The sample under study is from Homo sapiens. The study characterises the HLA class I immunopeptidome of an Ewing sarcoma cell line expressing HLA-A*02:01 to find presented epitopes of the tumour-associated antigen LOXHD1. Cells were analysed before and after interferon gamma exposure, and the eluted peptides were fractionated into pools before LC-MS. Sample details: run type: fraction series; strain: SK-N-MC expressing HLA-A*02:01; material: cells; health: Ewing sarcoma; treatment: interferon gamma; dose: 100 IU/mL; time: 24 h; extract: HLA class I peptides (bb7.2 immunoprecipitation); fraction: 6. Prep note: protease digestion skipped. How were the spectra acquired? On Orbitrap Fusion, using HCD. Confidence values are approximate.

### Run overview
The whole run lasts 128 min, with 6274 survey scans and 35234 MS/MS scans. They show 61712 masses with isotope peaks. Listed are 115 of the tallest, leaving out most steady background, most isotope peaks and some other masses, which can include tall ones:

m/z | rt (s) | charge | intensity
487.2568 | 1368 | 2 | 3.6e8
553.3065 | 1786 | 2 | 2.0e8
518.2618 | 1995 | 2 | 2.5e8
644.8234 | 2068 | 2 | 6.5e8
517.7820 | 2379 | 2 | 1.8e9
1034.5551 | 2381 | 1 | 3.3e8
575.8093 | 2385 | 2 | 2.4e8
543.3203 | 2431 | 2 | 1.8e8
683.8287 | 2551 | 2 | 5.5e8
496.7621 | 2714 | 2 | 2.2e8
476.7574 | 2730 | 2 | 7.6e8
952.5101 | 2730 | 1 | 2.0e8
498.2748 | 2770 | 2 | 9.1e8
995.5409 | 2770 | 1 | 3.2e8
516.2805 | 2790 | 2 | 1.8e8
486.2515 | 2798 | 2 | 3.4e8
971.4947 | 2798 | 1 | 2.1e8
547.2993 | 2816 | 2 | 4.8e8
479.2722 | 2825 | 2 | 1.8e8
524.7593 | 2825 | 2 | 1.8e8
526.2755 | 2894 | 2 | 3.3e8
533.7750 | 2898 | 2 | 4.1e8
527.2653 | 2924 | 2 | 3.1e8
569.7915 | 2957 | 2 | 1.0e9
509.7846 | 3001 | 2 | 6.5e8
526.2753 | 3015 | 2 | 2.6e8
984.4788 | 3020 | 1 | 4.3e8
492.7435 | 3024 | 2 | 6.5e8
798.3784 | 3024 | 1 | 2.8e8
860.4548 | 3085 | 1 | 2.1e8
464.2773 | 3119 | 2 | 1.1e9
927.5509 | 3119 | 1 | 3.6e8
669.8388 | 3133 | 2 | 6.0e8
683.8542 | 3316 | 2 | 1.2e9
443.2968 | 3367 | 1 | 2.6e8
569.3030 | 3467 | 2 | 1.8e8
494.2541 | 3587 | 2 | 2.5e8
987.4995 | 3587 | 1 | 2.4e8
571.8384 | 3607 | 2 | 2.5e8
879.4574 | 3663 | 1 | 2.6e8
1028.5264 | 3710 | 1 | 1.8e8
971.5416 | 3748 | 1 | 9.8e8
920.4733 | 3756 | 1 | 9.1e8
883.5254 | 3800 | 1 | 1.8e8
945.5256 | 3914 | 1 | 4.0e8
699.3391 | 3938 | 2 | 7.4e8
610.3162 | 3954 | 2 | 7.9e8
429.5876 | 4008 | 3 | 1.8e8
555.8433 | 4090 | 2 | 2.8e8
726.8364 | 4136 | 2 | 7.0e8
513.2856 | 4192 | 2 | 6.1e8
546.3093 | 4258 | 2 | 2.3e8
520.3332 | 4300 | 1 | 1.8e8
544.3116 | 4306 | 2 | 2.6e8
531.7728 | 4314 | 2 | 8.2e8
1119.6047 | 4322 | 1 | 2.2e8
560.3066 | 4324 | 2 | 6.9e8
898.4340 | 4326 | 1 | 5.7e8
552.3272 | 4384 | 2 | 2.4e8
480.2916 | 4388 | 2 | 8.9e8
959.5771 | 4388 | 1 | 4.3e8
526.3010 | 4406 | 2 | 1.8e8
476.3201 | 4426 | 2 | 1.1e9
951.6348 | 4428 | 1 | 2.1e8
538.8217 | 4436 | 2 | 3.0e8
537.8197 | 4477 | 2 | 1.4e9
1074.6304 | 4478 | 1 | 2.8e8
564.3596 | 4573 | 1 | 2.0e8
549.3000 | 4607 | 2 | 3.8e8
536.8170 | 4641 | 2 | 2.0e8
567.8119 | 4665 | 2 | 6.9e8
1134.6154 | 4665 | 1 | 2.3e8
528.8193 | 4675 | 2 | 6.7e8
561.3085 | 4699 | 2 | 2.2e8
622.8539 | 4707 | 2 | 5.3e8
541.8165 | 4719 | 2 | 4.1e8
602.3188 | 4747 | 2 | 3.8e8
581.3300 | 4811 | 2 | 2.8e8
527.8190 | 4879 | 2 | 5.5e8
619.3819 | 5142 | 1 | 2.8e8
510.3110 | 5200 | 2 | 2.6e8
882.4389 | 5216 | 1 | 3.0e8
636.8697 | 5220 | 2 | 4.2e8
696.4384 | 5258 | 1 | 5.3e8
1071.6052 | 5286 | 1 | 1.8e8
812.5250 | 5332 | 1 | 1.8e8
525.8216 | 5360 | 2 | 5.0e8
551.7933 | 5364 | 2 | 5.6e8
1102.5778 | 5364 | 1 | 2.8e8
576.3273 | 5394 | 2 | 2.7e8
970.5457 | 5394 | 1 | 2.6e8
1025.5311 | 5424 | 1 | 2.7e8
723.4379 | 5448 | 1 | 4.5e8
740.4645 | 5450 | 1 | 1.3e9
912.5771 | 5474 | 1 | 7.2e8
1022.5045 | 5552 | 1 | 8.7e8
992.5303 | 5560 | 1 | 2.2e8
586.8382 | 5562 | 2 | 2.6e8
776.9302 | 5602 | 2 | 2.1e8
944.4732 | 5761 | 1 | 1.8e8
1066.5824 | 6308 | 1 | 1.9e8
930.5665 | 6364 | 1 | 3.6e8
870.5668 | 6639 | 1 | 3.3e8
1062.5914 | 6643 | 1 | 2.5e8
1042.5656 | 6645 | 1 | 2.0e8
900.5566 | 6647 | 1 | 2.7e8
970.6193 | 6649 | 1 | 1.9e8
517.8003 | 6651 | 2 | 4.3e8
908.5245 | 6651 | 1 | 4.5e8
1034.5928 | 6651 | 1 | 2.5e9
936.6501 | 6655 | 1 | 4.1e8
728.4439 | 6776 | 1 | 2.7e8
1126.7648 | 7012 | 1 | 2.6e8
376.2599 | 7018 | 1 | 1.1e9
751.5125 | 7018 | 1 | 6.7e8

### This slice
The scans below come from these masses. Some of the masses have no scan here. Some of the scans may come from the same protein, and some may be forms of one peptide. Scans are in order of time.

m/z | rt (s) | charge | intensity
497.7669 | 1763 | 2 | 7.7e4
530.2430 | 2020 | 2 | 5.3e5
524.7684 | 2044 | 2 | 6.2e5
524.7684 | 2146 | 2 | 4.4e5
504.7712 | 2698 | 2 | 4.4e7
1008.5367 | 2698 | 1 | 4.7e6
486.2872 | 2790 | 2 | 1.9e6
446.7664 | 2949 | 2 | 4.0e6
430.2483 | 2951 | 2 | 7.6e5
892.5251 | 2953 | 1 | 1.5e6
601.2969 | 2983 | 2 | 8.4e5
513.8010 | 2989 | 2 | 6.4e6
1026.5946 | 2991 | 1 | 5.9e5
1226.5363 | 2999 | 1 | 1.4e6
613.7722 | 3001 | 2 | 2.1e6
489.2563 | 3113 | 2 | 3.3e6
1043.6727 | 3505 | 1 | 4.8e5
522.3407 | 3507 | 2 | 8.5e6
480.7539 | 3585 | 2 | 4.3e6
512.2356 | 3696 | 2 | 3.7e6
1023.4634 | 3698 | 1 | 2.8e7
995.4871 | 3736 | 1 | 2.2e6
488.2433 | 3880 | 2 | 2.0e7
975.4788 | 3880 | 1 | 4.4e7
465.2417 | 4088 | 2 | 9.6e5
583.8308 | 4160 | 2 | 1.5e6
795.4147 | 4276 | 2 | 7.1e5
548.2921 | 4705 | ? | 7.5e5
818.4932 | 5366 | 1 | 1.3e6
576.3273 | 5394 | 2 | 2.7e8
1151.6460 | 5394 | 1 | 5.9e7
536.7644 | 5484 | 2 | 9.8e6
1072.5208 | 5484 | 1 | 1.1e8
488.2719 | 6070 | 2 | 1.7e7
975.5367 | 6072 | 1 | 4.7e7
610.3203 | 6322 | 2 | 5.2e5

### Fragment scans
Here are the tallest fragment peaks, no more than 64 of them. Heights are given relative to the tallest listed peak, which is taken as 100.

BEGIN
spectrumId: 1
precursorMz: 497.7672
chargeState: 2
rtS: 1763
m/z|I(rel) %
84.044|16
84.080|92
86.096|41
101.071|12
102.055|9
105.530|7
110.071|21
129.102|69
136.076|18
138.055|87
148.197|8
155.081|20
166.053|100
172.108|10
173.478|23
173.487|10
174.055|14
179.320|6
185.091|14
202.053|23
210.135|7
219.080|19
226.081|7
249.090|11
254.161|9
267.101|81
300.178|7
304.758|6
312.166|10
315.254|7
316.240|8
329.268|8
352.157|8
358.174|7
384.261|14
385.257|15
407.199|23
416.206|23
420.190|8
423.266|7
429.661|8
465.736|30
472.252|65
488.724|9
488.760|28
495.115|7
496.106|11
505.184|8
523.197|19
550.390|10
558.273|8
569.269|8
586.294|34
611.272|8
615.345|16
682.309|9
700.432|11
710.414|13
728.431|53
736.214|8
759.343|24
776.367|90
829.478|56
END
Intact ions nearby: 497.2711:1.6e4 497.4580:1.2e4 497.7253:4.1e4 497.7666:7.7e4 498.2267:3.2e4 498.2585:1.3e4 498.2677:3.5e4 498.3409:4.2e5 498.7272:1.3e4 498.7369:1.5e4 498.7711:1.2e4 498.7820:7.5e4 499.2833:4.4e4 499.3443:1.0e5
Marked peaks:
  166.053 y1
  267.101 y2
  611.272 y6
  682.309 y7
  384.261 b4
  615.345 b7
  728.431 b8
  829.478 b9
  102.055 y1-CH4SO
  249.090 y2-H2O
  710.414 b8-H2O
  700.432 a8
  488.760 prec-H2O^2
  84.080 imm(K-NH3)
  86.096 imm(L/I)
Likeliest peptide: KLAASGSITM(ox) 0.99
Protein: Sodium-coupled neutral amino acid symporter 2 (SLC38A2, Q96QD8)

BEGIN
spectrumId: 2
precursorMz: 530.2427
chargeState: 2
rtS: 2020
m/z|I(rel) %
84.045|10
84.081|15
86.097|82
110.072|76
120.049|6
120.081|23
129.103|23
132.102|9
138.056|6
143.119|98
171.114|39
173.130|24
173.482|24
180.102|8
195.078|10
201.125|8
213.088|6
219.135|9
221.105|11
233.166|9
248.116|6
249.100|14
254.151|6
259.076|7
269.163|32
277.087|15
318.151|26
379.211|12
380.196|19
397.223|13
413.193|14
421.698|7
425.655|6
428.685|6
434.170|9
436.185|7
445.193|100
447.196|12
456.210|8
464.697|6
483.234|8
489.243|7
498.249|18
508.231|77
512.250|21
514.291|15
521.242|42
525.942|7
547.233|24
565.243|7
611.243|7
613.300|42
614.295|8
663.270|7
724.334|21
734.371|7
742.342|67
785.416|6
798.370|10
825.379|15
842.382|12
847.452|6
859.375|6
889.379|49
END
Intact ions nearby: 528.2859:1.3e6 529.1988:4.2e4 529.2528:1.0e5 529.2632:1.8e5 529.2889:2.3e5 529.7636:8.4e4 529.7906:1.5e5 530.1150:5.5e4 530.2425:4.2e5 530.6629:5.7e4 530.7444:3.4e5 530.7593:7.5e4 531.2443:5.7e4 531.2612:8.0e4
Marked peaks:
  132.102 y1
  269.163 y2
  397.223 y3
  512.250 y4
  613.300 y5
  742.342 y6
  889.379 y7
  445.193 y7^2
  171.114 b2
  318.151 b3
  447.196 b4
  663.270 b6
  464.697 b8^2
  379.211 y3-H2O
  380.196 y3-NH3
  248.116 y4-NH3^2
  724.334 y6-H2O
  825.379 y7-CH4SO
  413.193 y7-CH4SO^2
  436.185 y7-H2O^2
  254.151 b3-CH4SO
  143.119 a2
  498.249 prec-CH4SO^2
  521.242 prec-H2O^2
  259.076 internal-M(ox)E-H2O
  277.087 internal-M(ox)E
  84.045 imm(E-H2O)
  86.097 imm(L/I)
  110.072 imm(H)
Likeliest peptide: GLM(ox)ETDQHI 0.99
Protein: Probable E3 ubiquitin-protein ligase HECTD4 (HECTD4, Q9Y4D8)

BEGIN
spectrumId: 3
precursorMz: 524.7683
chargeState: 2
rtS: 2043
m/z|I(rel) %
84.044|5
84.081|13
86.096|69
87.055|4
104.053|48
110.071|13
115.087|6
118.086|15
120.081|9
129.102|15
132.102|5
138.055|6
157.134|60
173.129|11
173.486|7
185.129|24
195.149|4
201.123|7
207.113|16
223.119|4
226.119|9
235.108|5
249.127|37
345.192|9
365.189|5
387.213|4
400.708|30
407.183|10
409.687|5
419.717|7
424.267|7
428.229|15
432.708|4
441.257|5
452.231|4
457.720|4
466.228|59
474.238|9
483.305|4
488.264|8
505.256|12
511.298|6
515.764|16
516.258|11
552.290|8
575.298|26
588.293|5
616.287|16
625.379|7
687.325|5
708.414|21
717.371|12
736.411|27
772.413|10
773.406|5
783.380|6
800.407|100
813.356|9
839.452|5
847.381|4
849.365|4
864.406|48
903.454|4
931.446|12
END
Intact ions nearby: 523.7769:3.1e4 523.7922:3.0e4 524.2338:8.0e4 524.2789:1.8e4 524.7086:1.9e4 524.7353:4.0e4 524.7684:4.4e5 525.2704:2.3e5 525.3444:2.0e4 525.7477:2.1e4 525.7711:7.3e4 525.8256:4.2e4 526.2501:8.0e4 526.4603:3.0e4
Marked peaks:
  118.086 y1
  249.127 y2
  474.238 y4
  717.371 y6
  864.406 y7
  432.708 y7^2
  185.129 b2
  488.264 b4
  575.298 b5
  800.407 b7
  400.708 b7^2
  931.446 b8
  466.228 b8^2
  847.381 y7-NH3
  424.267 b4-CH4SO
  511.298 b5-CH4SO
  736.411 b7-CH4SO
  783.380 b7-NH3
  157.134 a2
  772.413 a7
  903.454 a8
  515.764 prec-H2O^2
  516.258 prec-NH3^2
  226.119 internal-PQ
  84.044 imm(Q-NH3)
  86.096 imm(L/I)
  104.053 imm(M)
Likeliest peptide: AIM(ox)RSPQMV 0.99
Protein: Catenin beta-1 (CTNNB1, P35222)

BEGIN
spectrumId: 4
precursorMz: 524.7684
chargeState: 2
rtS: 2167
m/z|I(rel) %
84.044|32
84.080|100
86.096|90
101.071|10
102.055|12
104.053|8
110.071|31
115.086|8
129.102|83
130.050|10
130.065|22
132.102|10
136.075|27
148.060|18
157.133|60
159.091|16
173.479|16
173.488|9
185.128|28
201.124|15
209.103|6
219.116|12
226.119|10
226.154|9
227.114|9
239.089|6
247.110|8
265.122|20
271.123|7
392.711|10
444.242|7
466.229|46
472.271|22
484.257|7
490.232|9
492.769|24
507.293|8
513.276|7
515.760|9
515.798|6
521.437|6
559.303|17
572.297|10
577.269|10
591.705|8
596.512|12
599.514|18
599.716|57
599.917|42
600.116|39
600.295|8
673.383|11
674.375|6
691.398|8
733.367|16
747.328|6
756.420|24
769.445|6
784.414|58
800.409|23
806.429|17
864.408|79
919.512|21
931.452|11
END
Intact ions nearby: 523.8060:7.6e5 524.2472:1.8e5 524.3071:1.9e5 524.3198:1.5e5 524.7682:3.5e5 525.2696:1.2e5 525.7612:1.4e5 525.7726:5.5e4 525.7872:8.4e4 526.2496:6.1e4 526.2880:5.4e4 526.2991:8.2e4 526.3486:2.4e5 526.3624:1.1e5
Same precursor as scan 3, but 2 min later. A modification may sit on another residue here, which would move the fragments between the two sites. Recurring here: that scan's b2, b8, b8^2 and y7.
Marked peaks:
  265.122 y2
  490.232 y4
  577.269 y5
  733.367 y6
  864.408 y7
  185.128 b2
  472.271 b4
  559.303 b5
  784.414 b7
  392.711 b7^2
  931.452 b8
  466.229 b8^2
  201.124 y2-CH4SO
  247.110 y2-H2O
  800.409 y7-CH4SO
  157.133 a2
  756.420 a7
  492.769 prec-CH4SO^2
  515.760 prec-H2O^2
  84.044 imm(Q-NH3)
  86.096 imm(L/I)
  101.071 imm(Q)
  104.053 imm(M)
Likeliest peptide: AIMRSPQM(ox)V 0.99
Protein: Catenin beta-1 (CTNNB1, P35222)

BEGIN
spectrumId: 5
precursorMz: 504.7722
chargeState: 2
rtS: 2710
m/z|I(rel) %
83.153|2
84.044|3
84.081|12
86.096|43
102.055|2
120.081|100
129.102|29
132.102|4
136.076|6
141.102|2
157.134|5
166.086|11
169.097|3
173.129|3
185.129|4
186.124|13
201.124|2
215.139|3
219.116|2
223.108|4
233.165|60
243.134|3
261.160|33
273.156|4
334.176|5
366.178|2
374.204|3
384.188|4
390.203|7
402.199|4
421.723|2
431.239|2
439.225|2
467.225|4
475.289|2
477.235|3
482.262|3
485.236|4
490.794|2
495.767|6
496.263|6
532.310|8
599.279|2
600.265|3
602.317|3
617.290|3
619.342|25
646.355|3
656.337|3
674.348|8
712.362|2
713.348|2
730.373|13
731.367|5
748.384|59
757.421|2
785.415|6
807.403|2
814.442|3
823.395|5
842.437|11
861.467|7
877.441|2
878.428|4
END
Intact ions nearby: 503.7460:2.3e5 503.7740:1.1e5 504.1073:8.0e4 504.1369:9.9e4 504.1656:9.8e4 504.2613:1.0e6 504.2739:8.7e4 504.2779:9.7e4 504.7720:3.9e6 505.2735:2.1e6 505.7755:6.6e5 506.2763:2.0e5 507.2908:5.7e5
Marked peaks:
  132.102 y1
  475.289 y4
  532.310 y5
  619.342 y6
  748.384 y7
  861.467 y8
  431.239 y8^2
  261.160 b2
  390.203 b3
  477.235 b4
  877.441 b8
  439.225 b8^2
  602.317 y6-NH3
  730.373 y7-H2O
  233.165 a2
  495.767 prec-H2O^2
  496.263 prec-NH3^2
  186.124 internal-GK
  215.139 internal-LE-CO
  243.134 internal-LE
  273.156 internal-SGK
  374.204 internal-SGKT
  402.199 internal-ESGK
  84.044 imm(E-H2O)
  84.081 imm(K-NH3)
  86.096 imm(L/I)
  102.055 imm(E)
  120.081 imm(F)
Likeliest peptide: FLESGKTNL 0.99
Protein: Probable ATP-dependent RNA helicase DDX17 (DDX17, Q92841)

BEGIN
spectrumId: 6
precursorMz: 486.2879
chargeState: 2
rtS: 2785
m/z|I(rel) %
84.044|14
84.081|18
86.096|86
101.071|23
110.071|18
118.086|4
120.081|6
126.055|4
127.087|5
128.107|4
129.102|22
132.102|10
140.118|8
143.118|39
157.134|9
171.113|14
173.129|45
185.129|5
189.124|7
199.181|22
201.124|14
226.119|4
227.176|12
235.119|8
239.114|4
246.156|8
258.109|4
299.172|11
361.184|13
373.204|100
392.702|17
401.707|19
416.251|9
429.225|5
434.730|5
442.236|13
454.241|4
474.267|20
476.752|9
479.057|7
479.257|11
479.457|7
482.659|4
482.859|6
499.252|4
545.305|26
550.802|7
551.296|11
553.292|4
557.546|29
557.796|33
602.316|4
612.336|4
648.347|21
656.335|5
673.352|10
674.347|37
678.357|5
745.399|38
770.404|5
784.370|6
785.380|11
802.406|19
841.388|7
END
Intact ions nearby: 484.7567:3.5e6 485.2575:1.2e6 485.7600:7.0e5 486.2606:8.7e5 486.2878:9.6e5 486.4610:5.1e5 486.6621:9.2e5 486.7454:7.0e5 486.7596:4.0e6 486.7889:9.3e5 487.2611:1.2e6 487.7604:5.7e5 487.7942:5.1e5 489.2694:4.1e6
Marked peaks:
  132.102 y1
  189.124 y2
  454.241 y4
  551.296 y5
  648.347 y6
  745.399 y7
  373.204 y7^2
  227.176 b2
  199.181 a2
  429.225 internal-PPPH
  84.044 imm(Q-NH3)
  86.096 imm(L/I)
  101.071 imm(Q)
  110.071 imm(H)
Likeliest peptide: LLPPPHQGL 0.99
Protein: Mediator of RNA polymerase II transcription subunit 25 (MED25, Q71SY5)
Further peaks fit a co-eluting peptide: GLQEALDRA/2 at m/z 486.76, with b2 171.113, y2 246.156, b3 299.172, y3 361.184, y4 474.267, b5 499.252, y5 545.305, b6 612.336, y6 674.347, y7 802.406

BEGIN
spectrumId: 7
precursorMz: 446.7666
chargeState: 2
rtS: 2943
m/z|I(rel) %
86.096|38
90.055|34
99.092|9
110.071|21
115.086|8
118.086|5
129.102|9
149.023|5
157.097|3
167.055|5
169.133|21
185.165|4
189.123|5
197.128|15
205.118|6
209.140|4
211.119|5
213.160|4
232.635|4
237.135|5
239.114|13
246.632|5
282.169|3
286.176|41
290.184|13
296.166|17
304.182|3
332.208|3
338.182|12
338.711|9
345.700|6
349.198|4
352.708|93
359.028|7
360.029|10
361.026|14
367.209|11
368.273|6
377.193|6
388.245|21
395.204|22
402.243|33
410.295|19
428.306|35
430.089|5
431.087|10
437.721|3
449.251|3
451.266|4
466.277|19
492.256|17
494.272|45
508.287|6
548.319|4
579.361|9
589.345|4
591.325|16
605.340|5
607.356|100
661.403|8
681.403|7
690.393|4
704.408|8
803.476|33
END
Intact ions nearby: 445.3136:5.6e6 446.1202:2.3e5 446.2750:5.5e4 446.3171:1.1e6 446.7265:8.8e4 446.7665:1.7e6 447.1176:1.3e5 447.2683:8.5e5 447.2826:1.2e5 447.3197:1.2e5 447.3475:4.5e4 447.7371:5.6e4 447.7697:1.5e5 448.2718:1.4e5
Marked peaks:
  90.055 y1
  189.123 y2
  286.176 y3
  157.097 b2
  395.204 b4
  494.272 b5
  607.356 b6
  304.182 b6^2
  704.408 b7
  352.708 b7^2
  803.476 b8
  402.243 b8^2
  377.193 b4-H2O
  589.345 b6-H2O
  129.102 a2
  367.209 a4
  466.277 a5
  579.361 a6
  169.133 internal-PV-CO
  185.165 internal-VI-CO
  197.128 internal-PV
  209.140 internal-HV-CO
  211.119 internal-TH-CO
  213.160 internal-VI
  237.135 internal-HV
  239.114 internal-TH
  338.182 internal-VTH
  451.266 internal-THVI
  86.096 imm(L/I)
  110.071 imm(H)
Likeliest peptide: GVTHVIPVA 0.99
Protein: Actin-related protein 3C (ACTR3C, Q9C0K3) (or a close relative)

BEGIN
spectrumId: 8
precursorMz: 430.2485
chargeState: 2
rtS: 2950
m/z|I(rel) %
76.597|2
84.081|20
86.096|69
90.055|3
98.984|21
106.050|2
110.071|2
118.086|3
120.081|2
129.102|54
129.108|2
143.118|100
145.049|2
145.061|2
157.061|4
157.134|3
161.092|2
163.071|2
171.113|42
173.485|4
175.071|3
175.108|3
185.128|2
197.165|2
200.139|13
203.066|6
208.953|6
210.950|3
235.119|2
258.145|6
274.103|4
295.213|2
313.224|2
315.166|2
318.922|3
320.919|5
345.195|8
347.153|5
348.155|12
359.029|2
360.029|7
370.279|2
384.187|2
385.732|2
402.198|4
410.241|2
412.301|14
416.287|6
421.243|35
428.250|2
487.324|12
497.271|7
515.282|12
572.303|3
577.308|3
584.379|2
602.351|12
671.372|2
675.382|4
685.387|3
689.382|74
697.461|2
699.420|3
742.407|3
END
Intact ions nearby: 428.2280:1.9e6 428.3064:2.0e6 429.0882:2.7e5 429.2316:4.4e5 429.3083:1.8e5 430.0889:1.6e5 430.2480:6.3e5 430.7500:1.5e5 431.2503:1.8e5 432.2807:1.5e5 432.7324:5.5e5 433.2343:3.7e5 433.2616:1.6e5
Marked peaks:
  90.055 y1
  602.351 y7
  689.382 y8
  171.113 b2
  258.145 b3
  315.166 b4
  402.198 b5
  515.282 b6
  572.303 b7
  671.372 b8
  384.187 b5-H2O
  497.271 b6-H2O
  143.118 a2
  421.243 prec-H2O^2
  145.061 internal-SG
  86.096 imm(L/I)
Likeliest peptide: GISGSIGVVA 0.98
Protein: Probable E3 ubiquitin-protein ligase HECTD4 (HECTD4, Q9Y4D8)

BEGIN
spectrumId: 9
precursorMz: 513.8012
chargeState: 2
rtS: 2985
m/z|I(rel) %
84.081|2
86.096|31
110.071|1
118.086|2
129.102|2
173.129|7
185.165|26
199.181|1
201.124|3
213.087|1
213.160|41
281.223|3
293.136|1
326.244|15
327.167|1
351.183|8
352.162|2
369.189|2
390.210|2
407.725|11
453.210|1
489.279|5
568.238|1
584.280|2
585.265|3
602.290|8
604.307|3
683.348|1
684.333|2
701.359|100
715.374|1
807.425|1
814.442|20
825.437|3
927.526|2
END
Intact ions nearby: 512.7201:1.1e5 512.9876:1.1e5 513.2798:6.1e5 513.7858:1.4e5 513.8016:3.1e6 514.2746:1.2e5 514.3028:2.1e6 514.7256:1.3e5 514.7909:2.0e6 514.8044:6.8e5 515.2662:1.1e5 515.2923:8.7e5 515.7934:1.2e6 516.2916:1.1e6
Marked peaks:
  118.086 y1
  489.279 y4
  604.307 y5
  701.359 y6
  351.183 y6^2
  814.442 y7
  407.725 y7^2
  927.526 y8
  213.160 b2
  326.244 b3
  683.348 y6-H2O
  684.333 y6-NH3
  185.165 a2
  213.087 internal-PD
  369.189 internal-PDR
  584.280 internal-PDRTN
  86.096 imm(L/I)
Likeliest peptide: VLIPDRTNV 0.99
Protein: Protein mono-ADP-ribosyltransferase TIPARP (TIPARP, Q7Z3E1)

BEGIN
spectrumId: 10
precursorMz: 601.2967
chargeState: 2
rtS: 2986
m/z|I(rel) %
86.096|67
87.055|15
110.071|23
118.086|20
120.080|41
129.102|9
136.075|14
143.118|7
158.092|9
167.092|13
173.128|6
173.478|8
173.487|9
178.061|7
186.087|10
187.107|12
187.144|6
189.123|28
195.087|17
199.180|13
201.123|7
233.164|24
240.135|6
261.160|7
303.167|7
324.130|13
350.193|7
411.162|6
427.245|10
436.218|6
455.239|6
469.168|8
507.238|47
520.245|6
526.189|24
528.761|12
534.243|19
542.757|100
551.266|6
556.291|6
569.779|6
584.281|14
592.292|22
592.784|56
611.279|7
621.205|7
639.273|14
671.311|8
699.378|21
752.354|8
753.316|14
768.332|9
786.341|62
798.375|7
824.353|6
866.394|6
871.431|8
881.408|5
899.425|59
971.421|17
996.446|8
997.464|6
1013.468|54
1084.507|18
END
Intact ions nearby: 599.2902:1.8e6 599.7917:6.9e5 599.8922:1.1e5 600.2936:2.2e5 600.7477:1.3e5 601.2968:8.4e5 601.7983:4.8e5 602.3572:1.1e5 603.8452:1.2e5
Marked peaks:
  118.086 y1
  189.123 y2
  303.167 y3
  261.160 b2
  455.239 b4
  584.281 b5
  671.311 b6
  786.341 b7
  899.425 b8
  1013.468 b9
  507.238 b9^2
  1084.507 b10
  542.757 b10^2
  866.394 y8-H2O
  768.332 b7-H2O
  881.408 b8-H2O
  996.446 b9-NH3
  534.243 b10-NH3^2
  233.164 a2
  427.245 a4
  556.291 a5
  871.431 a8
  592.292 prec-H2O^2
  592.784 prec-NH3^2
  158.092 internal-NA-CO
  167.092 internal-GH-CO
  186.087 internal-NA
  195.087 internal-GH
  324.130 internal-GHE
  411.162 internal-GHES
  469.168 internal-HESD
  86.096 imm(L/I)
  87.055 imm(N)
  110.071 imm(H)
  120.080 imm(F)
Likeliest peptide: FIGHESDINAV 0.99
Protein: Guanine nucleotide-binding protein G(I)/G(S)/G(T) subunit beta-2 (GNB2, P62879)

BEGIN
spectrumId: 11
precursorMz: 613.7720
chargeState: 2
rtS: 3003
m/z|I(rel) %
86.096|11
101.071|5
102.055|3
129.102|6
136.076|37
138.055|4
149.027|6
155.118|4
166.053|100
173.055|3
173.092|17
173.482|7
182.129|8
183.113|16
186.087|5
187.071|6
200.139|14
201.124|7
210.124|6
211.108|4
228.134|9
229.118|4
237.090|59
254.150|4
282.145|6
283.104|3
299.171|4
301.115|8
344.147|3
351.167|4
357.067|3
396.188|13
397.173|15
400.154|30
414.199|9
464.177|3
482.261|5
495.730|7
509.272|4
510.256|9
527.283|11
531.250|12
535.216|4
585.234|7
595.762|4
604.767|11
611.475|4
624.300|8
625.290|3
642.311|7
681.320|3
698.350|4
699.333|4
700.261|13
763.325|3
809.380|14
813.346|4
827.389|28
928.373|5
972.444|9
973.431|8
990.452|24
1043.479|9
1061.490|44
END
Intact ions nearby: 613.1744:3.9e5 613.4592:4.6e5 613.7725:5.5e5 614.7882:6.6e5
Marked peaks:
  166.053 y1
  237.090 y2
  400.154 y3
  585.234 y5
  700.261 y6
  813.346 y7
  928.373 y8
  228.134 b2
  299.171 b3
  414.199 b4
  527.283 b5
  642.311 b6
  699.333 b7
  827.389 b8
  990.452 b9
  1061.490 b10
  102.055 y1-CH4SO
  173.092 y2-CH4SO
  210.124 b2-H2O
  211.108 b2-NH3
  282.145 b3-NH3
  396.188 b4-H2O
  397.173 b4-NH3
  509.272 b5-H2O
  510.256 b5-NH3
  624.300 b6-H2O
  625.290 b6-NH3
  681.320 b7-H2O
  809.380 b8-H2O
  972.444 b9-H2O
  973.431 b9-NH3
  1043.479 b10-H2O
  101.071 a1
  200.139 a2
  604.767 prec-H2O^2
  173.055 internal-DG
  186.087 internal-GQ
  187.071 internal-AD
  201.124 internal-DI-CO
  229.118 internal-DI
  301.115 internal-DGQ
  344.147 internal-DID
  464.177 internal-DGQY
  86.096 imm(L/I)
  136.076 imm(Y)
Likeliest peptide: QVADIDGQYAM(ox) 0.99
Protein: Catenin beta-1 (CTNNB1, P35222)

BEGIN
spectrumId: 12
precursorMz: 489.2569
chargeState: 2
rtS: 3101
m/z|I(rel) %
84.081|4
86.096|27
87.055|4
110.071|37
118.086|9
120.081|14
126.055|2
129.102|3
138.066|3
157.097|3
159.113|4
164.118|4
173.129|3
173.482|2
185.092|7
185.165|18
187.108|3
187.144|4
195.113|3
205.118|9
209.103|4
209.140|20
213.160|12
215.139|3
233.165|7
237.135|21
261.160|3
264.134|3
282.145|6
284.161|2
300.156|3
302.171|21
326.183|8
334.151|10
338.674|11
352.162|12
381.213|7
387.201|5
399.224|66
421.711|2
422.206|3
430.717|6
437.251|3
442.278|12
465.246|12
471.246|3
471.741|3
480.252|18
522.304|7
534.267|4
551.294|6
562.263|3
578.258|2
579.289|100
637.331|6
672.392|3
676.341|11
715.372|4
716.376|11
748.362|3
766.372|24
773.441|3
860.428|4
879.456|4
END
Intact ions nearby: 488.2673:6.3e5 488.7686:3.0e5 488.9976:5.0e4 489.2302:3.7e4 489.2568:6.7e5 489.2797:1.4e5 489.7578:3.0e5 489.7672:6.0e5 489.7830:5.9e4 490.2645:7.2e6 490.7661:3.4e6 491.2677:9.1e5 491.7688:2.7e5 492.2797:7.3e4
Marked peaks:
  118.086 y1
  205.118 y2
  302.171 y3
  399.224 y4
  237.135 b2
  352.162 b3
  465.246 b4
  579.289 b5
  676.341 b6
  338.674 b6^2
  387.201 b7^2
  860.428 b8
  430.717 b8^2
  187.108 y2-H2O
  284.161 y3-H2O
  381.213 y4-H2O
  334.151 b3-H2O
  562.263 b5-NH3
  421.711 b8-H2O^2
  422.206 b8-NH3^2
  209.140 a2
  437.251 a4
  551.294 a5
  480.252 prec-H2O^2
  157.097 internal-PS-CO
  185.092 internal-PS
  195.113 internal-PP
  264.134 internal-PPS-H2O
  282.145 internal-PPS
  86.096 imm(L/I)
  87.055 imm(N)
  110.071 imm(H)
Likeliest peptide: HVDLNPPSV 0.99
Protein: Dedicator of cytokinesis protein 11 (DOCK11, Q5JSL3)
Further peaks fit a co-eluting peptide: VLEDPVHAV/2 at m/z 489.77, with b2 213.160, y3 326.183, y5 522.304, y6 637.331, y7 766.372, y8 879.456

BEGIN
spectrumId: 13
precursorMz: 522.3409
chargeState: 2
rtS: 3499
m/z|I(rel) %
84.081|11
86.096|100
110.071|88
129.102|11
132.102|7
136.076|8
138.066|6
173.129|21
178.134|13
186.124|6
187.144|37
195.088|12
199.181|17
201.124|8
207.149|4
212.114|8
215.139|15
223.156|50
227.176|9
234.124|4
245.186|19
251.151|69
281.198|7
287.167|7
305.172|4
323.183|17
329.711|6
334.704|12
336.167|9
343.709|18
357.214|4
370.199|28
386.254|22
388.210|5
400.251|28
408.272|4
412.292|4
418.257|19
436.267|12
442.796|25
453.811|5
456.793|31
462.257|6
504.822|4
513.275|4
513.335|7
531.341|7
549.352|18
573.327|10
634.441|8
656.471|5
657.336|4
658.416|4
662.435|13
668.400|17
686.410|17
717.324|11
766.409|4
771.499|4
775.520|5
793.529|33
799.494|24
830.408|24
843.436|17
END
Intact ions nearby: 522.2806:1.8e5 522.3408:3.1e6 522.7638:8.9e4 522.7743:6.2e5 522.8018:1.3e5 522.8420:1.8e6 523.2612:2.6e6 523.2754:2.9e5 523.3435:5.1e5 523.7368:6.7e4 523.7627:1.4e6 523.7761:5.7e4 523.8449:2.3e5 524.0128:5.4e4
Marked peaks:
  132.102 y1
  245.186 y2
  656.471 y6
  793.529 y7
  453.811 y8^2
  251.151 b2
  388.210 b3
  573.327 b5
  287.167 b5^2
  686.410 b6
  343.709 b6^2
  799.494 b7
  400.251 b7^2
  456.793 b8^2
  227.176 y2-H2O
  370.199 b3-H2O
  668.400 b6-H2O
  334.704 b6-H2O^2
  223.156 a2
  658.416 a6
  771.499 a7
  513.335 prec-H2O^2
  186.124 internal-GK
  195.088 internal-HG
  323.183 internal-HGK
  412.292 internal-GKLI
  436.267 internal-LHGK
  84.081 imm(K-NH3)
  86.096 imm(L/I)
  110.071 imm(H)
Likeliest peptide: HLHGKLILL 0.99
Protein: WD repeat-containing protein 43 (WDR43, Q15061)

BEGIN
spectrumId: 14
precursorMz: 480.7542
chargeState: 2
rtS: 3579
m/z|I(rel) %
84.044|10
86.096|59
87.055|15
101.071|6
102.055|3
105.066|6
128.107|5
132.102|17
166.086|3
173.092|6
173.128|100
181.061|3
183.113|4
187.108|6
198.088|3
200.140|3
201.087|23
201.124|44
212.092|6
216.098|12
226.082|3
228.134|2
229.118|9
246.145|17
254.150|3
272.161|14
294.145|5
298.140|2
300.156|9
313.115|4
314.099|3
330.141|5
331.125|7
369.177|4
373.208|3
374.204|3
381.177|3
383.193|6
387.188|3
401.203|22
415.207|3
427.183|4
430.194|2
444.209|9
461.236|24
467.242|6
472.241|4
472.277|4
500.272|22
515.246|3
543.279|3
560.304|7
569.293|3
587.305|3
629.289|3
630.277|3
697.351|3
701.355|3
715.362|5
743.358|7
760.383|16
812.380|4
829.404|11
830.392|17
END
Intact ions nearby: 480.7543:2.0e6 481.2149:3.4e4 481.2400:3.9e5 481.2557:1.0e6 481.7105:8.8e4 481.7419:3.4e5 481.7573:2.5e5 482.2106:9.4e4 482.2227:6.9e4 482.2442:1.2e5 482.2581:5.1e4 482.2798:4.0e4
Marked peaks:
  132.102 y1
  246.145 y2
  374.204 y3
  461.236 y4
  560.304 y5
  760.383 y7
  201.124 b2
  272.161 b3
  401.203 b4
  500.272 b5
  587.305 b6
  715.362 b7
  829.404 b8
  228.134 y2-H2O
  229.118 y2-NH3
  444.209 y4-NH3
  543.279 y5-NH3
  743.358 y7-NH3
  183.113 b2-H2O
  254.150 b3-H2O
  383.193 b4-H2O
  569.293 b6-H2O
  697.351 b7-H2O
  812.380 b8-NH3
  173.128 a2
  373.208 a4
  472.277 a5
  472.241 prec-NH3^2
  173.092 internal-AE-CO
  187.108 internal-VS
  198.088 internal-SQ-H2O
  201.087 internal-AE
  216.098 internal-SQ
  300.156 internal-AEV
  330.141 internal-SQN
  387.188 internal-AEVS
  84.044 imm(E-H2O)
  86.096 imm(L/I)
  87.055 imm(N)
  101.071 imm(Q)
  102.055 imm(E)
Likeliest peptide: SIAEVSQNL 0.99
Protein: Treslin (TICRR, Q7Z2Z1)

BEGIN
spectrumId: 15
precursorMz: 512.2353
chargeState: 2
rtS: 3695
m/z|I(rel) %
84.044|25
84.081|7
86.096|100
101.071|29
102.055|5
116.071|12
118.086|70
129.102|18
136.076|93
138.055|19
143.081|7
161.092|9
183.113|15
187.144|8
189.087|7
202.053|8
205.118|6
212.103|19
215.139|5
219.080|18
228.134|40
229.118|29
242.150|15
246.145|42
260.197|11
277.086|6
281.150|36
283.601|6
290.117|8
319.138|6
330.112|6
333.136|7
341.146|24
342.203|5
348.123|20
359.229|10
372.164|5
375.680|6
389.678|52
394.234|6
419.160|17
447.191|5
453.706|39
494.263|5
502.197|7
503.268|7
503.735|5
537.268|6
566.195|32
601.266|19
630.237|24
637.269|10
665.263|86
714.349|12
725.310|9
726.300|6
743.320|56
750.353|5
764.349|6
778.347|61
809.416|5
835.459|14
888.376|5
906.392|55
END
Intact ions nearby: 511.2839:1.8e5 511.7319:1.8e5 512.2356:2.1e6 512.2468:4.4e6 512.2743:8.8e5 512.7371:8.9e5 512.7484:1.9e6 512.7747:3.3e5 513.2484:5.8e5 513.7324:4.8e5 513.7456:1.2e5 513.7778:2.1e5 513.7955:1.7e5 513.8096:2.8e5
Marked peaks:
  118.086 y1
  281.150 y2
  394.234 y3
  630.237 b6
  743.320 b7
  906.392 b8
  725.310 b7-H2O
  726.300 b7-NH3
  888.376 b8-H2O
  341.146 internal-PNE
  84.044 imm(E-H2O)
  86.096 imm(L/I)
  102.055 imm(E)
  136.076 imm(Y)
Likeliest peptide: SSDPNELYV 0.90
Protein: DNA-directed RNA polymerases I and III subunit RPAC1 (POLR1C, O15160)

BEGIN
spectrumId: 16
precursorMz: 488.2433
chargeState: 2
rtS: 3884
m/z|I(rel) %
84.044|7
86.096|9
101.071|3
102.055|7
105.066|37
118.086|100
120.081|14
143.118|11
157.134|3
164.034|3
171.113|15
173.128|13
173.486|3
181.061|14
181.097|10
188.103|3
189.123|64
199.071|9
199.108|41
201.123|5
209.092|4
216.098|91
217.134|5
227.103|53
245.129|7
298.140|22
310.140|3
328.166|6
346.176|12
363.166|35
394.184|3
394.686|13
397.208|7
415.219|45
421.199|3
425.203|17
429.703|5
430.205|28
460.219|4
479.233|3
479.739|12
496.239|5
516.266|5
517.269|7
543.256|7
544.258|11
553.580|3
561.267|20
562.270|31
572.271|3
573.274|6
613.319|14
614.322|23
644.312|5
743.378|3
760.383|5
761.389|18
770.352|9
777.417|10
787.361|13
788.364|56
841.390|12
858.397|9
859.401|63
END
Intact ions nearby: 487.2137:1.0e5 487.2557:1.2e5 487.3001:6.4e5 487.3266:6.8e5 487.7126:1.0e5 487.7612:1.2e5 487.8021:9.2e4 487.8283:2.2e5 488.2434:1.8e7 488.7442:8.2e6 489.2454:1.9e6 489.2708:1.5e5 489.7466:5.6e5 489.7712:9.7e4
Marked peaks:
  118.086 y1
  189.123 y2
  415.219 y4
  516.266 y5
  613.319 y6
  760.383 y7
  216.098 b2
  363.166 b3
  460.219 b4
  561.267 b5
  787.361 b7
  858.397 b8
  171.113 y2-H2O
  397.208 y4-H2O
  199.071 b2-NH3
  543.256 b5-H2O
  188.103 a2
  479.233 prec-H2O^2
  181.097 internal-PT-H2O
  199.108 internal-PT
  209.092 internal-PE-H2O
  217.134 internal-FP-CO
  227.103 internal-PE
  245.129 internal-FP
  298.140 internal-PEA
  328.166 internal-FPT-H2O
  346.176 internal-FPT
  425.203 internal-PTPE
  496.239 internal-PTPEA
  84.044 imm(E-H2O)
  101.071 imm(Q)
  102.055 imm(E)
  120.081 imm(F)
Likeliest peptide: SQFPTPEAV 0.99
Protein: Transcription elongation factor SPT6 (SUPT6H, Q7KZ85)

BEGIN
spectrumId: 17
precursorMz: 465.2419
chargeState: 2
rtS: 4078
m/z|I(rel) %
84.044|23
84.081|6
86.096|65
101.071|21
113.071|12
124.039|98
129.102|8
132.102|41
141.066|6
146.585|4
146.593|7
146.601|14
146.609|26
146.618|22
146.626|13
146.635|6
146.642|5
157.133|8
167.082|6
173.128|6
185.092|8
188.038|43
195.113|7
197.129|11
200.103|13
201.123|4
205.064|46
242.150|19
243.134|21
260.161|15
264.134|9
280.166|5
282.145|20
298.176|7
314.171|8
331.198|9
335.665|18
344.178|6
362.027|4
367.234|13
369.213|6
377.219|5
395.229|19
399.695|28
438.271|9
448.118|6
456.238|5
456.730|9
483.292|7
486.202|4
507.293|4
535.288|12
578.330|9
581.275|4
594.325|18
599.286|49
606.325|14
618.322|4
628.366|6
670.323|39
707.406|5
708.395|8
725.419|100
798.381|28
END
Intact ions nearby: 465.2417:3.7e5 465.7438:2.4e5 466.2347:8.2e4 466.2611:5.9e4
Marked peaks:
  132.102 y1
  260.161 y2
  331.198 y3
  628.366 y6
  725.419 y7
  205.064 b2
  486.202 b5
  599.286 b6
  670.323 b7
  798.381 b8
  242.150 y2-H2O
  243.134 y2-NH3
  314.171 y3-NH3
  707.406 y7-H2O
  708.395 y7-NH3
  141.066 b2-CH4SO
  535.288 b6-CH4SO
  581.275 b6-H2O
  606.325 b7-CH4SO
  456.238 prec-H2O^2
  456.730 prec-NH3^2
  167.082 internal-PS-H2O
  173.128 internal-SL-CO
  185.092 internal-PS
  195.113 internal-PP
  200.103 internal-AQ
  201.123 internal-SL
  264.134 internal-PPS-H2O
  280.166 internal-PSL-H2O
  282.145 internal-PPS
  298.176 internal-PSL
  369.213 internal-PSLA
  395.229 internal-PPSL
  594.325 internal-PPSLAQ
  84.044 imm(Q-NH3)
  86.096 imm(L/I)
  101.071 imm(Q)
Likeliest peptide: GM(ox)PPSLAQL 0.99
Protein: Midnolin (MIDN, Q504T8)

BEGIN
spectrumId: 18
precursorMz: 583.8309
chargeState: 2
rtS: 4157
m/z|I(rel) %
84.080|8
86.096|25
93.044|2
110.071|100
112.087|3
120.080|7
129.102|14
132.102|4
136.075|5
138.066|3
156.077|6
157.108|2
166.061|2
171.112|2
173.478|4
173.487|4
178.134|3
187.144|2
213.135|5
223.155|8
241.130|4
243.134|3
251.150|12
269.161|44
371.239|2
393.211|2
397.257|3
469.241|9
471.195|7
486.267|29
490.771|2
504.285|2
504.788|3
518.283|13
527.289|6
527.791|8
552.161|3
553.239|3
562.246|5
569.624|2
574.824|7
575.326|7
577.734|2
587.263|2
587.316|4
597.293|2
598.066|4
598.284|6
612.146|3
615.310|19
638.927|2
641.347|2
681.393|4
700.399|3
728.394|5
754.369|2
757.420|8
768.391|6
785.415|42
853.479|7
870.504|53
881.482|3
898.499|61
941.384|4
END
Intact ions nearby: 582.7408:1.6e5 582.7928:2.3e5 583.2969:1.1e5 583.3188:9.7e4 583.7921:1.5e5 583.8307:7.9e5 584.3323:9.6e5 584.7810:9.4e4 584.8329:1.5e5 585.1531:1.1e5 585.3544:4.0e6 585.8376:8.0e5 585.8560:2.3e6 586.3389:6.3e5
Marked peaks:
  132.102 y1
  269.161 y2
  681.393 y6
  371.239 b3
  486.267 b4
  615.310 b5
  728.394 b6
  785.415 b7
  393.211 b7^2
  898.499 b8
  518.283 b9^2
  251.150 y2-H2O
  241.130 b2-NH3
  469.241 b4-NH3
  597.293 b5-H2O
  598.284 b5-NH3
  768.391 b7-NH3
  587.316 a5
  700.399 a6
  757.420 a7
  870.504 a8
  574.824 prec-H2O^2
  171.112 internal-LG
  243.134 internal-EL
  86.096 imm(L/I)
  110.071 imm(H)
  112.087 imm(R-NH3)
  575.326 prec-H2O^2 iso1
Likeliest peptide: RTLDELGIHL 0.99
Protein: 116 kDa U5 small nuclear ribonucleoprotein component (EFTUD2, Q15029)

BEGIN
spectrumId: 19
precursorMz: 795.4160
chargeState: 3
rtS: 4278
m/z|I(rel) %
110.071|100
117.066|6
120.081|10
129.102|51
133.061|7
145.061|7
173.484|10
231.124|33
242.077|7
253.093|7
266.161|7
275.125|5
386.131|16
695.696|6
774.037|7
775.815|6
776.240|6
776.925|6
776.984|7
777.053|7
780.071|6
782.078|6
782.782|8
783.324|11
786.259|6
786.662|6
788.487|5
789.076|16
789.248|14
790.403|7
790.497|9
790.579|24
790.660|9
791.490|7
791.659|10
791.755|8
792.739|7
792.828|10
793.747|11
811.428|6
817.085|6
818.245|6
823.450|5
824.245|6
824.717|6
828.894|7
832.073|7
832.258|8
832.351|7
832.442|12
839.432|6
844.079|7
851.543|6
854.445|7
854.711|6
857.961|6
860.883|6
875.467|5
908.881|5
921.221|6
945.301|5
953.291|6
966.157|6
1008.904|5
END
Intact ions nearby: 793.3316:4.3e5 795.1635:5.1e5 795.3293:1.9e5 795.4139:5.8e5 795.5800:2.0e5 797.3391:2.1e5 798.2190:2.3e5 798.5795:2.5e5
Marked peaks: nothing assigned
Likeliest peptide: no reliable match

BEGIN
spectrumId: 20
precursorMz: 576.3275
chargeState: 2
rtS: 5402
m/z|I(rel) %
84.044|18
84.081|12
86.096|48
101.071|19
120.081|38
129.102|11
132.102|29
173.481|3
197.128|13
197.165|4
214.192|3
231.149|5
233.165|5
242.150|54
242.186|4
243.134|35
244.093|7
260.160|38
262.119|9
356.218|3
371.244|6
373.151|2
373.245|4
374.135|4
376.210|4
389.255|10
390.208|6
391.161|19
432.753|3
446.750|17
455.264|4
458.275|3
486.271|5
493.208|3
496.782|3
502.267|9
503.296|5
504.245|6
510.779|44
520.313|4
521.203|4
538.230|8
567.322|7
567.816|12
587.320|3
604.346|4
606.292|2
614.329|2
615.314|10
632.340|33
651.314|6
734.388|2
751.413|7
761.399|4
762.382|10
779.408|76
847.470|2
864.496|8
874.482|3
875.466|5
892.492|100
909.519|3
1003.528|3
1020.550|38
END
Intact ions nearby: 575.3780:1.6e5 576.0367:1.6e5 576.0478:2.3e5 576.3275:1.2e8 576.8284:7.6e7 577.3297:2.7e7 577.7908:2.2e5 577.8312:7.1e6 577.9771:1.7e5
Marked peaks:
  132.102 y1
  260.160 y2
  373.245 y3
  520.313 y4
  242.186 b2
  389.255 b3
  503.296 b4
  632.340 b5
  779.408 b6
  390.208 b6^2
  892.492 b7
  446.750 b7^2
  1020.550 b8
  510.779 b8^2
  242.150 y2-H2O
  243.134 y2-NH3
  356.218 y3-NH3
  371.244 b3-H2O
  486.271 b4-NH3
  614.329 b5-H2O
  615.314 b5-NH3
  761.399 b6-H2O
  762.382 b6-NH3
  874.482 b7-H2O
  875.466 b7-NH3
  1003.528 b8-NH3
  502.267 b8-NH3^2
  214.192 a2
  604.346 a5
  751.413 a6
  864.496 a7
  567.322 prec-H2O^2
  567.816 prec-NH3^2
  244.093 internal-NE
  262.119 internal-FN
  373.151 internal-FNE-H2O
  391.161 internal-FNE
  504.245 internal-LFNE
  538.230 internal-FNEF
  84.044 imm(E-H2O)
  84.081 imm(K-NH3)
  86.096 imm(L/I)
  101.071 imm(Q)
  120.081 imm(F)
Likeliest peptide: KLFNEFIQL 0.99
Protein: WD repeat-containing protein 3 (WDR3, Q9UNX4)

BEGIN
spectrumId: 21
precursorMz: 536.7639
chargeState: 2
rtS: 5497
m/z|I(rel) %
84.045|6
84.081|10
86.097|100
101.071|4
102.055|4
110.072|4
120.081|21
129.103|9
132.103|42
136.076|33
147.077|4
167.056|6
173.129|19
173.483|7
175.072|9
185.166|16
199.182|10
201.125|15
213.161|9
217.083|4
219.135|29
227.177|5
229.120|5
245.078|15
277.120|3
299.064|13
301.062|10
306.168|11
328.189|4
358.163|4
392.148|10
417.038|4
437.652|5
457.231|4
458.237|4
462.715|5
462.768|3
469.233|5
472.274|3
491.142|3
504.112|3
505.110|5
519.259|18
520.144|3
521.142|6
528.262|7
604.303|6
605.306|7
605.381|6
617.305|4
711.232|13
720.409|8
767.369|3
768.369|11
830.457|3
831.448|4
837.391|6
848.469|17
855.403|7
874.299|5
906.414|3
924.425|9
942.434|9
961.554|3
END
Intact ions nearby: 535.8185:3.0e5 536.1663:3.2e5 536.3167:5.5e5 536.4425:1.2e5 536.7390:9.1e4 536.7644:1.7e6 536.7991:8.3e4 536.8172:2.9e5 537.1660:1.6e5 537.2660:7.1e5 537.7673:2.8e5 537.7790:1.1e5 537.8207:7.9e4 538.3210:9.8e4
Marked peaks:
  132.103 y1
  219.135 y2
  306.168 y3
  469.233 y4
  213.161 b2
  328.189 b3
  457.231 b4
  604.303 b5
  767.369 b6
  201.125 y2-H2O
  185.166 a2
  147.077 internal-SS-CO
  175.072 internal-SS
  217.083 internal-DE-CO
  229.120 internal-LD
  245.078 internal-DE
  277.120 internal-EF
  358.163 internal-LDE
  392.148 internal-DEF
  84.045 imm(E-H2O)
  86.097 imm(L/I)
  102.055 imm(E)
  120.081 imm(F)
  136.076 imm(Y)
Likeliest peptide: VLDEFYSSL 0.99
Protein: GPN-loop GTPase 1 (GPN1, Q9HCN4)

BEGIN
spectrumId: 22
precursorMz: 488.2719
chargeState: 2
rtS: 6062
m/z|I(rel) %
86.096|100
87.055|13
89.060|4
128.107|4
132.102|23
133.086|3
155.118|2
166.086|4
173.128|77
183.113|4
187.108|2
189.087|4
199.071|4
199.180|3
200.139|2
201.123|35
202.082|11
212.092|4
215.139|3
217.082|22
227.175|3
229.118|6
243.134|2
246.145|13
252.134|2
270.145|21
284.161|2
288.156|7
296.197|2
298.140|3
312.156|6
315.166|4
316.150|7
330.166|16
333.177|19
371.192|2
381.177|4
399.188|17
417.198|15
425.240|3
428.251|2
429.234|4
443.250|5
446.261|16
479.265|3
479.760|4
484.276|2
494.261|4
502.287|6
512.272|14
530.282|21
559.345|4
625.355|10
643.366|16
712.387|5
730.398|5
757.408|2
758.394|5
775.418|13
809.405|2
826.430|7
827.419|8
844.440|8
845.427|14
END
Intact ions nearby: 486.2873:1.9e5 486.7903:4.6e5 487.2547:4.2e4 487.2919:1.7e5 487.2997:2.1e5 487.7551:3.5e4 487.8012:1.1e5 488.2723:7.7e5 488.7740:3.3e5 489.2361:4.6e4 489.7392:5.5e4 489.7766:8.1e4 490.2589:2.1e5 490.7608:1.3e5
Marked peaks:
  132.102 y1
  246.145 y2
  333.177 y3
  446.261 y4
  559.345 y5
  775.418 y7
  201.123 b2
  288.156 b3
  417.198 b4
  530.282 b5
  643.366 b6
  730.398 b7
  844.440 b8
  229.118 y2-NH3
  315.166 y3-H2O
  316.150 y3-NH3
  428.251 y4-H2O
  429.234 y4-NH3
  757.408 y7-H2O
  758.394 y7-NH3
  183.113 b2-H2O
  270.145 b3-H2O
  399.188 b4-H2O
  512.272 b5-H2O
  625.355 b6-H2O
  712.387 b7-H2O
  826.430 b8-H2O
  827.419 b8-NH3
  173.128 a2
  502.287 a5
  479.265 prec-H2O^2
  479.760 prec-NH3^2
  189.087 internal-SE-CO
  199.071 internal-SE-H2O
  199.180 internal-IL-CO
  202.082 internal-SN
  215.139 internal-EI-CO
  217.082 internal-SE
  227.175 internal-IL
  243.134 internal-EI
  312.156 internal-LSE-H2O
  330.166 internal-LSE
  443.250 internal-LSEI
  86.096 imm(L/I)
  87.055 imm(N)
Likeliest peptide: SLSEILSNI 0.99
Protein: Enhancer of polycomb homolog 2 (EPC2, Q52LR7)

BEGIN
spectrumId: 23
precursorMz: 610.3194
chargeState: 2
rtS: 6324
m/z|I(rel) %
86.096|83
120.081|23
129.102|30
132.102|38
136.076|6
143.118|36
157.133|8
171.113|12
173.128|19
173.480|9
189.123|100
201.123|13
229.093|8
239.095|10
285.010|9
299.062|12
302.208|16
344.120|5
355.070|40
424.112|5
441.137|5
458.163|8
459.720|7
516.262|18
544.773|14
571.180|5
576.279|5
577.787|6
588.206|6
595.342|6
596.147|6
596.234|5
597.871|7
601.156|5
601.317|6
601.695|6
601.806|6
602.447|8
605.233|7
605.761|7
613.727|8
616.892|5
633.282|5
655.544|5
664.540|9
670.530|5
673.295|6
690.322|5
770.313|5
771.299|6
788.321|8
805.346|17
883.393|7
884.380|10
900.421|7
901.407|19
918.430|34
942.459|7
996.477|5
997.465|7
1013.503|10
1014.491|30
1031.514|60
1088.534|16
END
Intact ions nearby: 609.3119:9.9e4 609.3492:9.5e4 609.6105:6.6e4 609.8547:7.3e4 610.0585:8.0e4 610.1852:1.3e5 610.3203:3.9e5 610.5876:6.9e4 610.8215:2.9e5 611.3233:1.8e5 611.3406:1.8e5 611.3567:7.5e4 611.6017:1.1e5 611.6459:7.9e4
Marked peaks:
  132.102 y1
  189.123 y2
  302.208 y3
  201.123 b2
  576.279 b5
  690.322 b6
  805.346 b7
  918.430 b8
  1031.514 b9
  1088.534 b10
  171.113 y2-H2O
  673.295 b6-NH3
  788.321 b7-NH3
  900.421 b8-H2O
  901.407 b8-NH3
  1013.503 b9-H2O
  1014.491 b9-NH3
  173.128 a2
  601.317 prec-H2O^2
  601.806 prec-NH3^2
  229.093 internal-NN
  344.120 internal-NND
  458.163 internal-NNND
  86.096 imm(L/I)
  120.081 imm(F)
Likeliest peptide: SLFNNNDLIGL 0.99
Protein: Probable E3 ubiquitin-protein ligase HECTD4 (HECTD4, Q9Y4D8)

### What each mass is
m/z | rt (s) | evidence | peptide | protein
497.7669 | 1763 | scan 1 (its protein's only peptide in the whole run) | KLAASGSITM(ox) | SLC38A2 (rests on one peptide)
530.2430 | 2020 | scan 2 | GLM(ox)ETDQHI | HECTD4
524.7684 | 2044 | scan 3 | AIM(ox)RSPQMV | CTNNB1
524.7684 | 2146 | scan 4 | AIMRSPQM(ox)V | CTNNB1
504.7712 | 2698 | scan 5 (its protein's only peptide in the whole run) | FLESGKTNL | DDX17 (rests on one peptide)
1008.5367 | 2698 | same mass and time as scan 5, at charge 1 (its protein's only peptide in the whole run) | FLESGKTNL | DDX17 (rests on one peptide)
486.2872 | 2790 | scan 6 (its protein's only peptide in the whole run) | LLPPPHQGL | MED25 (rests on one peptide)
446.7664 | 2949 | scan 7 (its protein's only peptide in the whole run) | GVTHVIPVA | ACTR3C (or a close relative) (rests on one peptide)
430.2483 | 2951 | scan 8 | GISGSIGVVA | HECTD4
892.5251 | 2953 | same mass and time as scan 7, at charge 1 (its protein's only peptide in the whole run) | GVTHVIPVA | ACTR3C (or a close relative) (rests on one peptide)
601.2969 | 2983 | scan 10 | FIGHESDINAV | GNB2
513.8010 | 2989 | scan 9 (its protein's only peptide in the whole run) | VLIPDRTNV | TIPARP (rests on one peptide)
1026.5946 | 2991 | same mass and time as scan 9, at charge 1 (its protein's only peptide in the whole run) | VLIPDRTNV | TIPARP (rests on one peptide)
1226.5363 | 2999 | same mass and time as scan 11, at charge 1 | QVADIDGQYAM(ox) | CTNNB1
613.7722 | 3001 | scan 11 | QVADIDGQYAM(ox) | CTNNB1
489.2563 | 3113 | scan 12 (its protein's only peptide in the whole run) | HVDLNPPSV | DOCK11 (rests on one peptide)
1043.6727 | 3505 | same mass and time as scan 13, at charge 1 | HLHGKLILL | WDR43
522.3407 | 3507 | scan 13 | HLHGKLILL | WDR43
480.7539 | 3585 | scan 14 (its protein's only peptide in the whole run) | SIAEVSQNL | TICRR (rests on one peptide)
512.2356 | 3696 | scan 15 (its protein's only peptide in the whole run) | SSDPNELYV | POLR1C (rests on one peptide)
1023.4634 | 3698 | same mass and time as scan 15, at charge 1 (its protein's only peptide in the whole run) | SSDPNELYV | POLR1C (rests on one peptide)
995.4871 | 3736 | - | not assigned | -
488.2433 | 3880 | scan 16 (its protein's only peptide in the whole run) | SQFPTPEAV | SUPT6H (rests on one peptide)
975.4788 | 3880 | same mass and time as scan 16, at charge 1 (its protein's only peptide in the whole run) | SQFPTPEAV | SUPT6H (rests on one peptide)
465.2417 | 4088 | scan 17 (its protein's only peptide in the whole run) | GM(ox)PPSLAQL | MIDN (rests on one peptide)
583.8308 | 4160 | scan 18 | RTLDELGIHL | EFTUD2
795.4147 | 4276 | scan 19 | not assigned | -
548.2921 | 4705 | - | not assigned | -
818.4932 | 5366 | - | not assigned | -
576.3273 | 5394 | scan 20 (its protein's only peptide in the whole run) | KLFNEFIQL | WDR3 (rests on one peptide)
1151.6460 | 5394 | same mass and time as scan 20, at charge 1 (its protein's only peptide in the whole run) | KLFNEFIQL | WDR3 (rests on one peptide)
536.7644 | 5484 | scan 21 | VLDEFYSSL | GPN1
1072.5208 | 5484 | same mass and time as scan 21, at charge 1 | VLDEFYSSL | GPN1
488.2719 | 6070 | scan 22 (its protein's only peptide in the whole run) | SLSEILSNI | EPC2 (rests on one peptide)
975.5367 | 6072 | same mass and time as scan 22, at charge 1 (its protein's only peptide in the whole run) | SLSEILSNI | EPC2 (rests on one peptide)
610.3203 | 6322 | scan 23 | SLFNNNDLIGL | HECTD4

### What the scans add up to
- Scans 2, 8 and 23: 3 peptides of Probable E3 ubiquitin-protein ligase HECTD4 (HECTD4, Q9Y4D8). These scans cover residues 1756-1765, 3184-3194 and 3885-3893 of its 3996 residues.
- Scans 3, 4 and 11: 2 peptides of Catenin beta-1 (CTNNB1, P35222). These scans cover residues 78-88 and 187-195 of its 781 residues.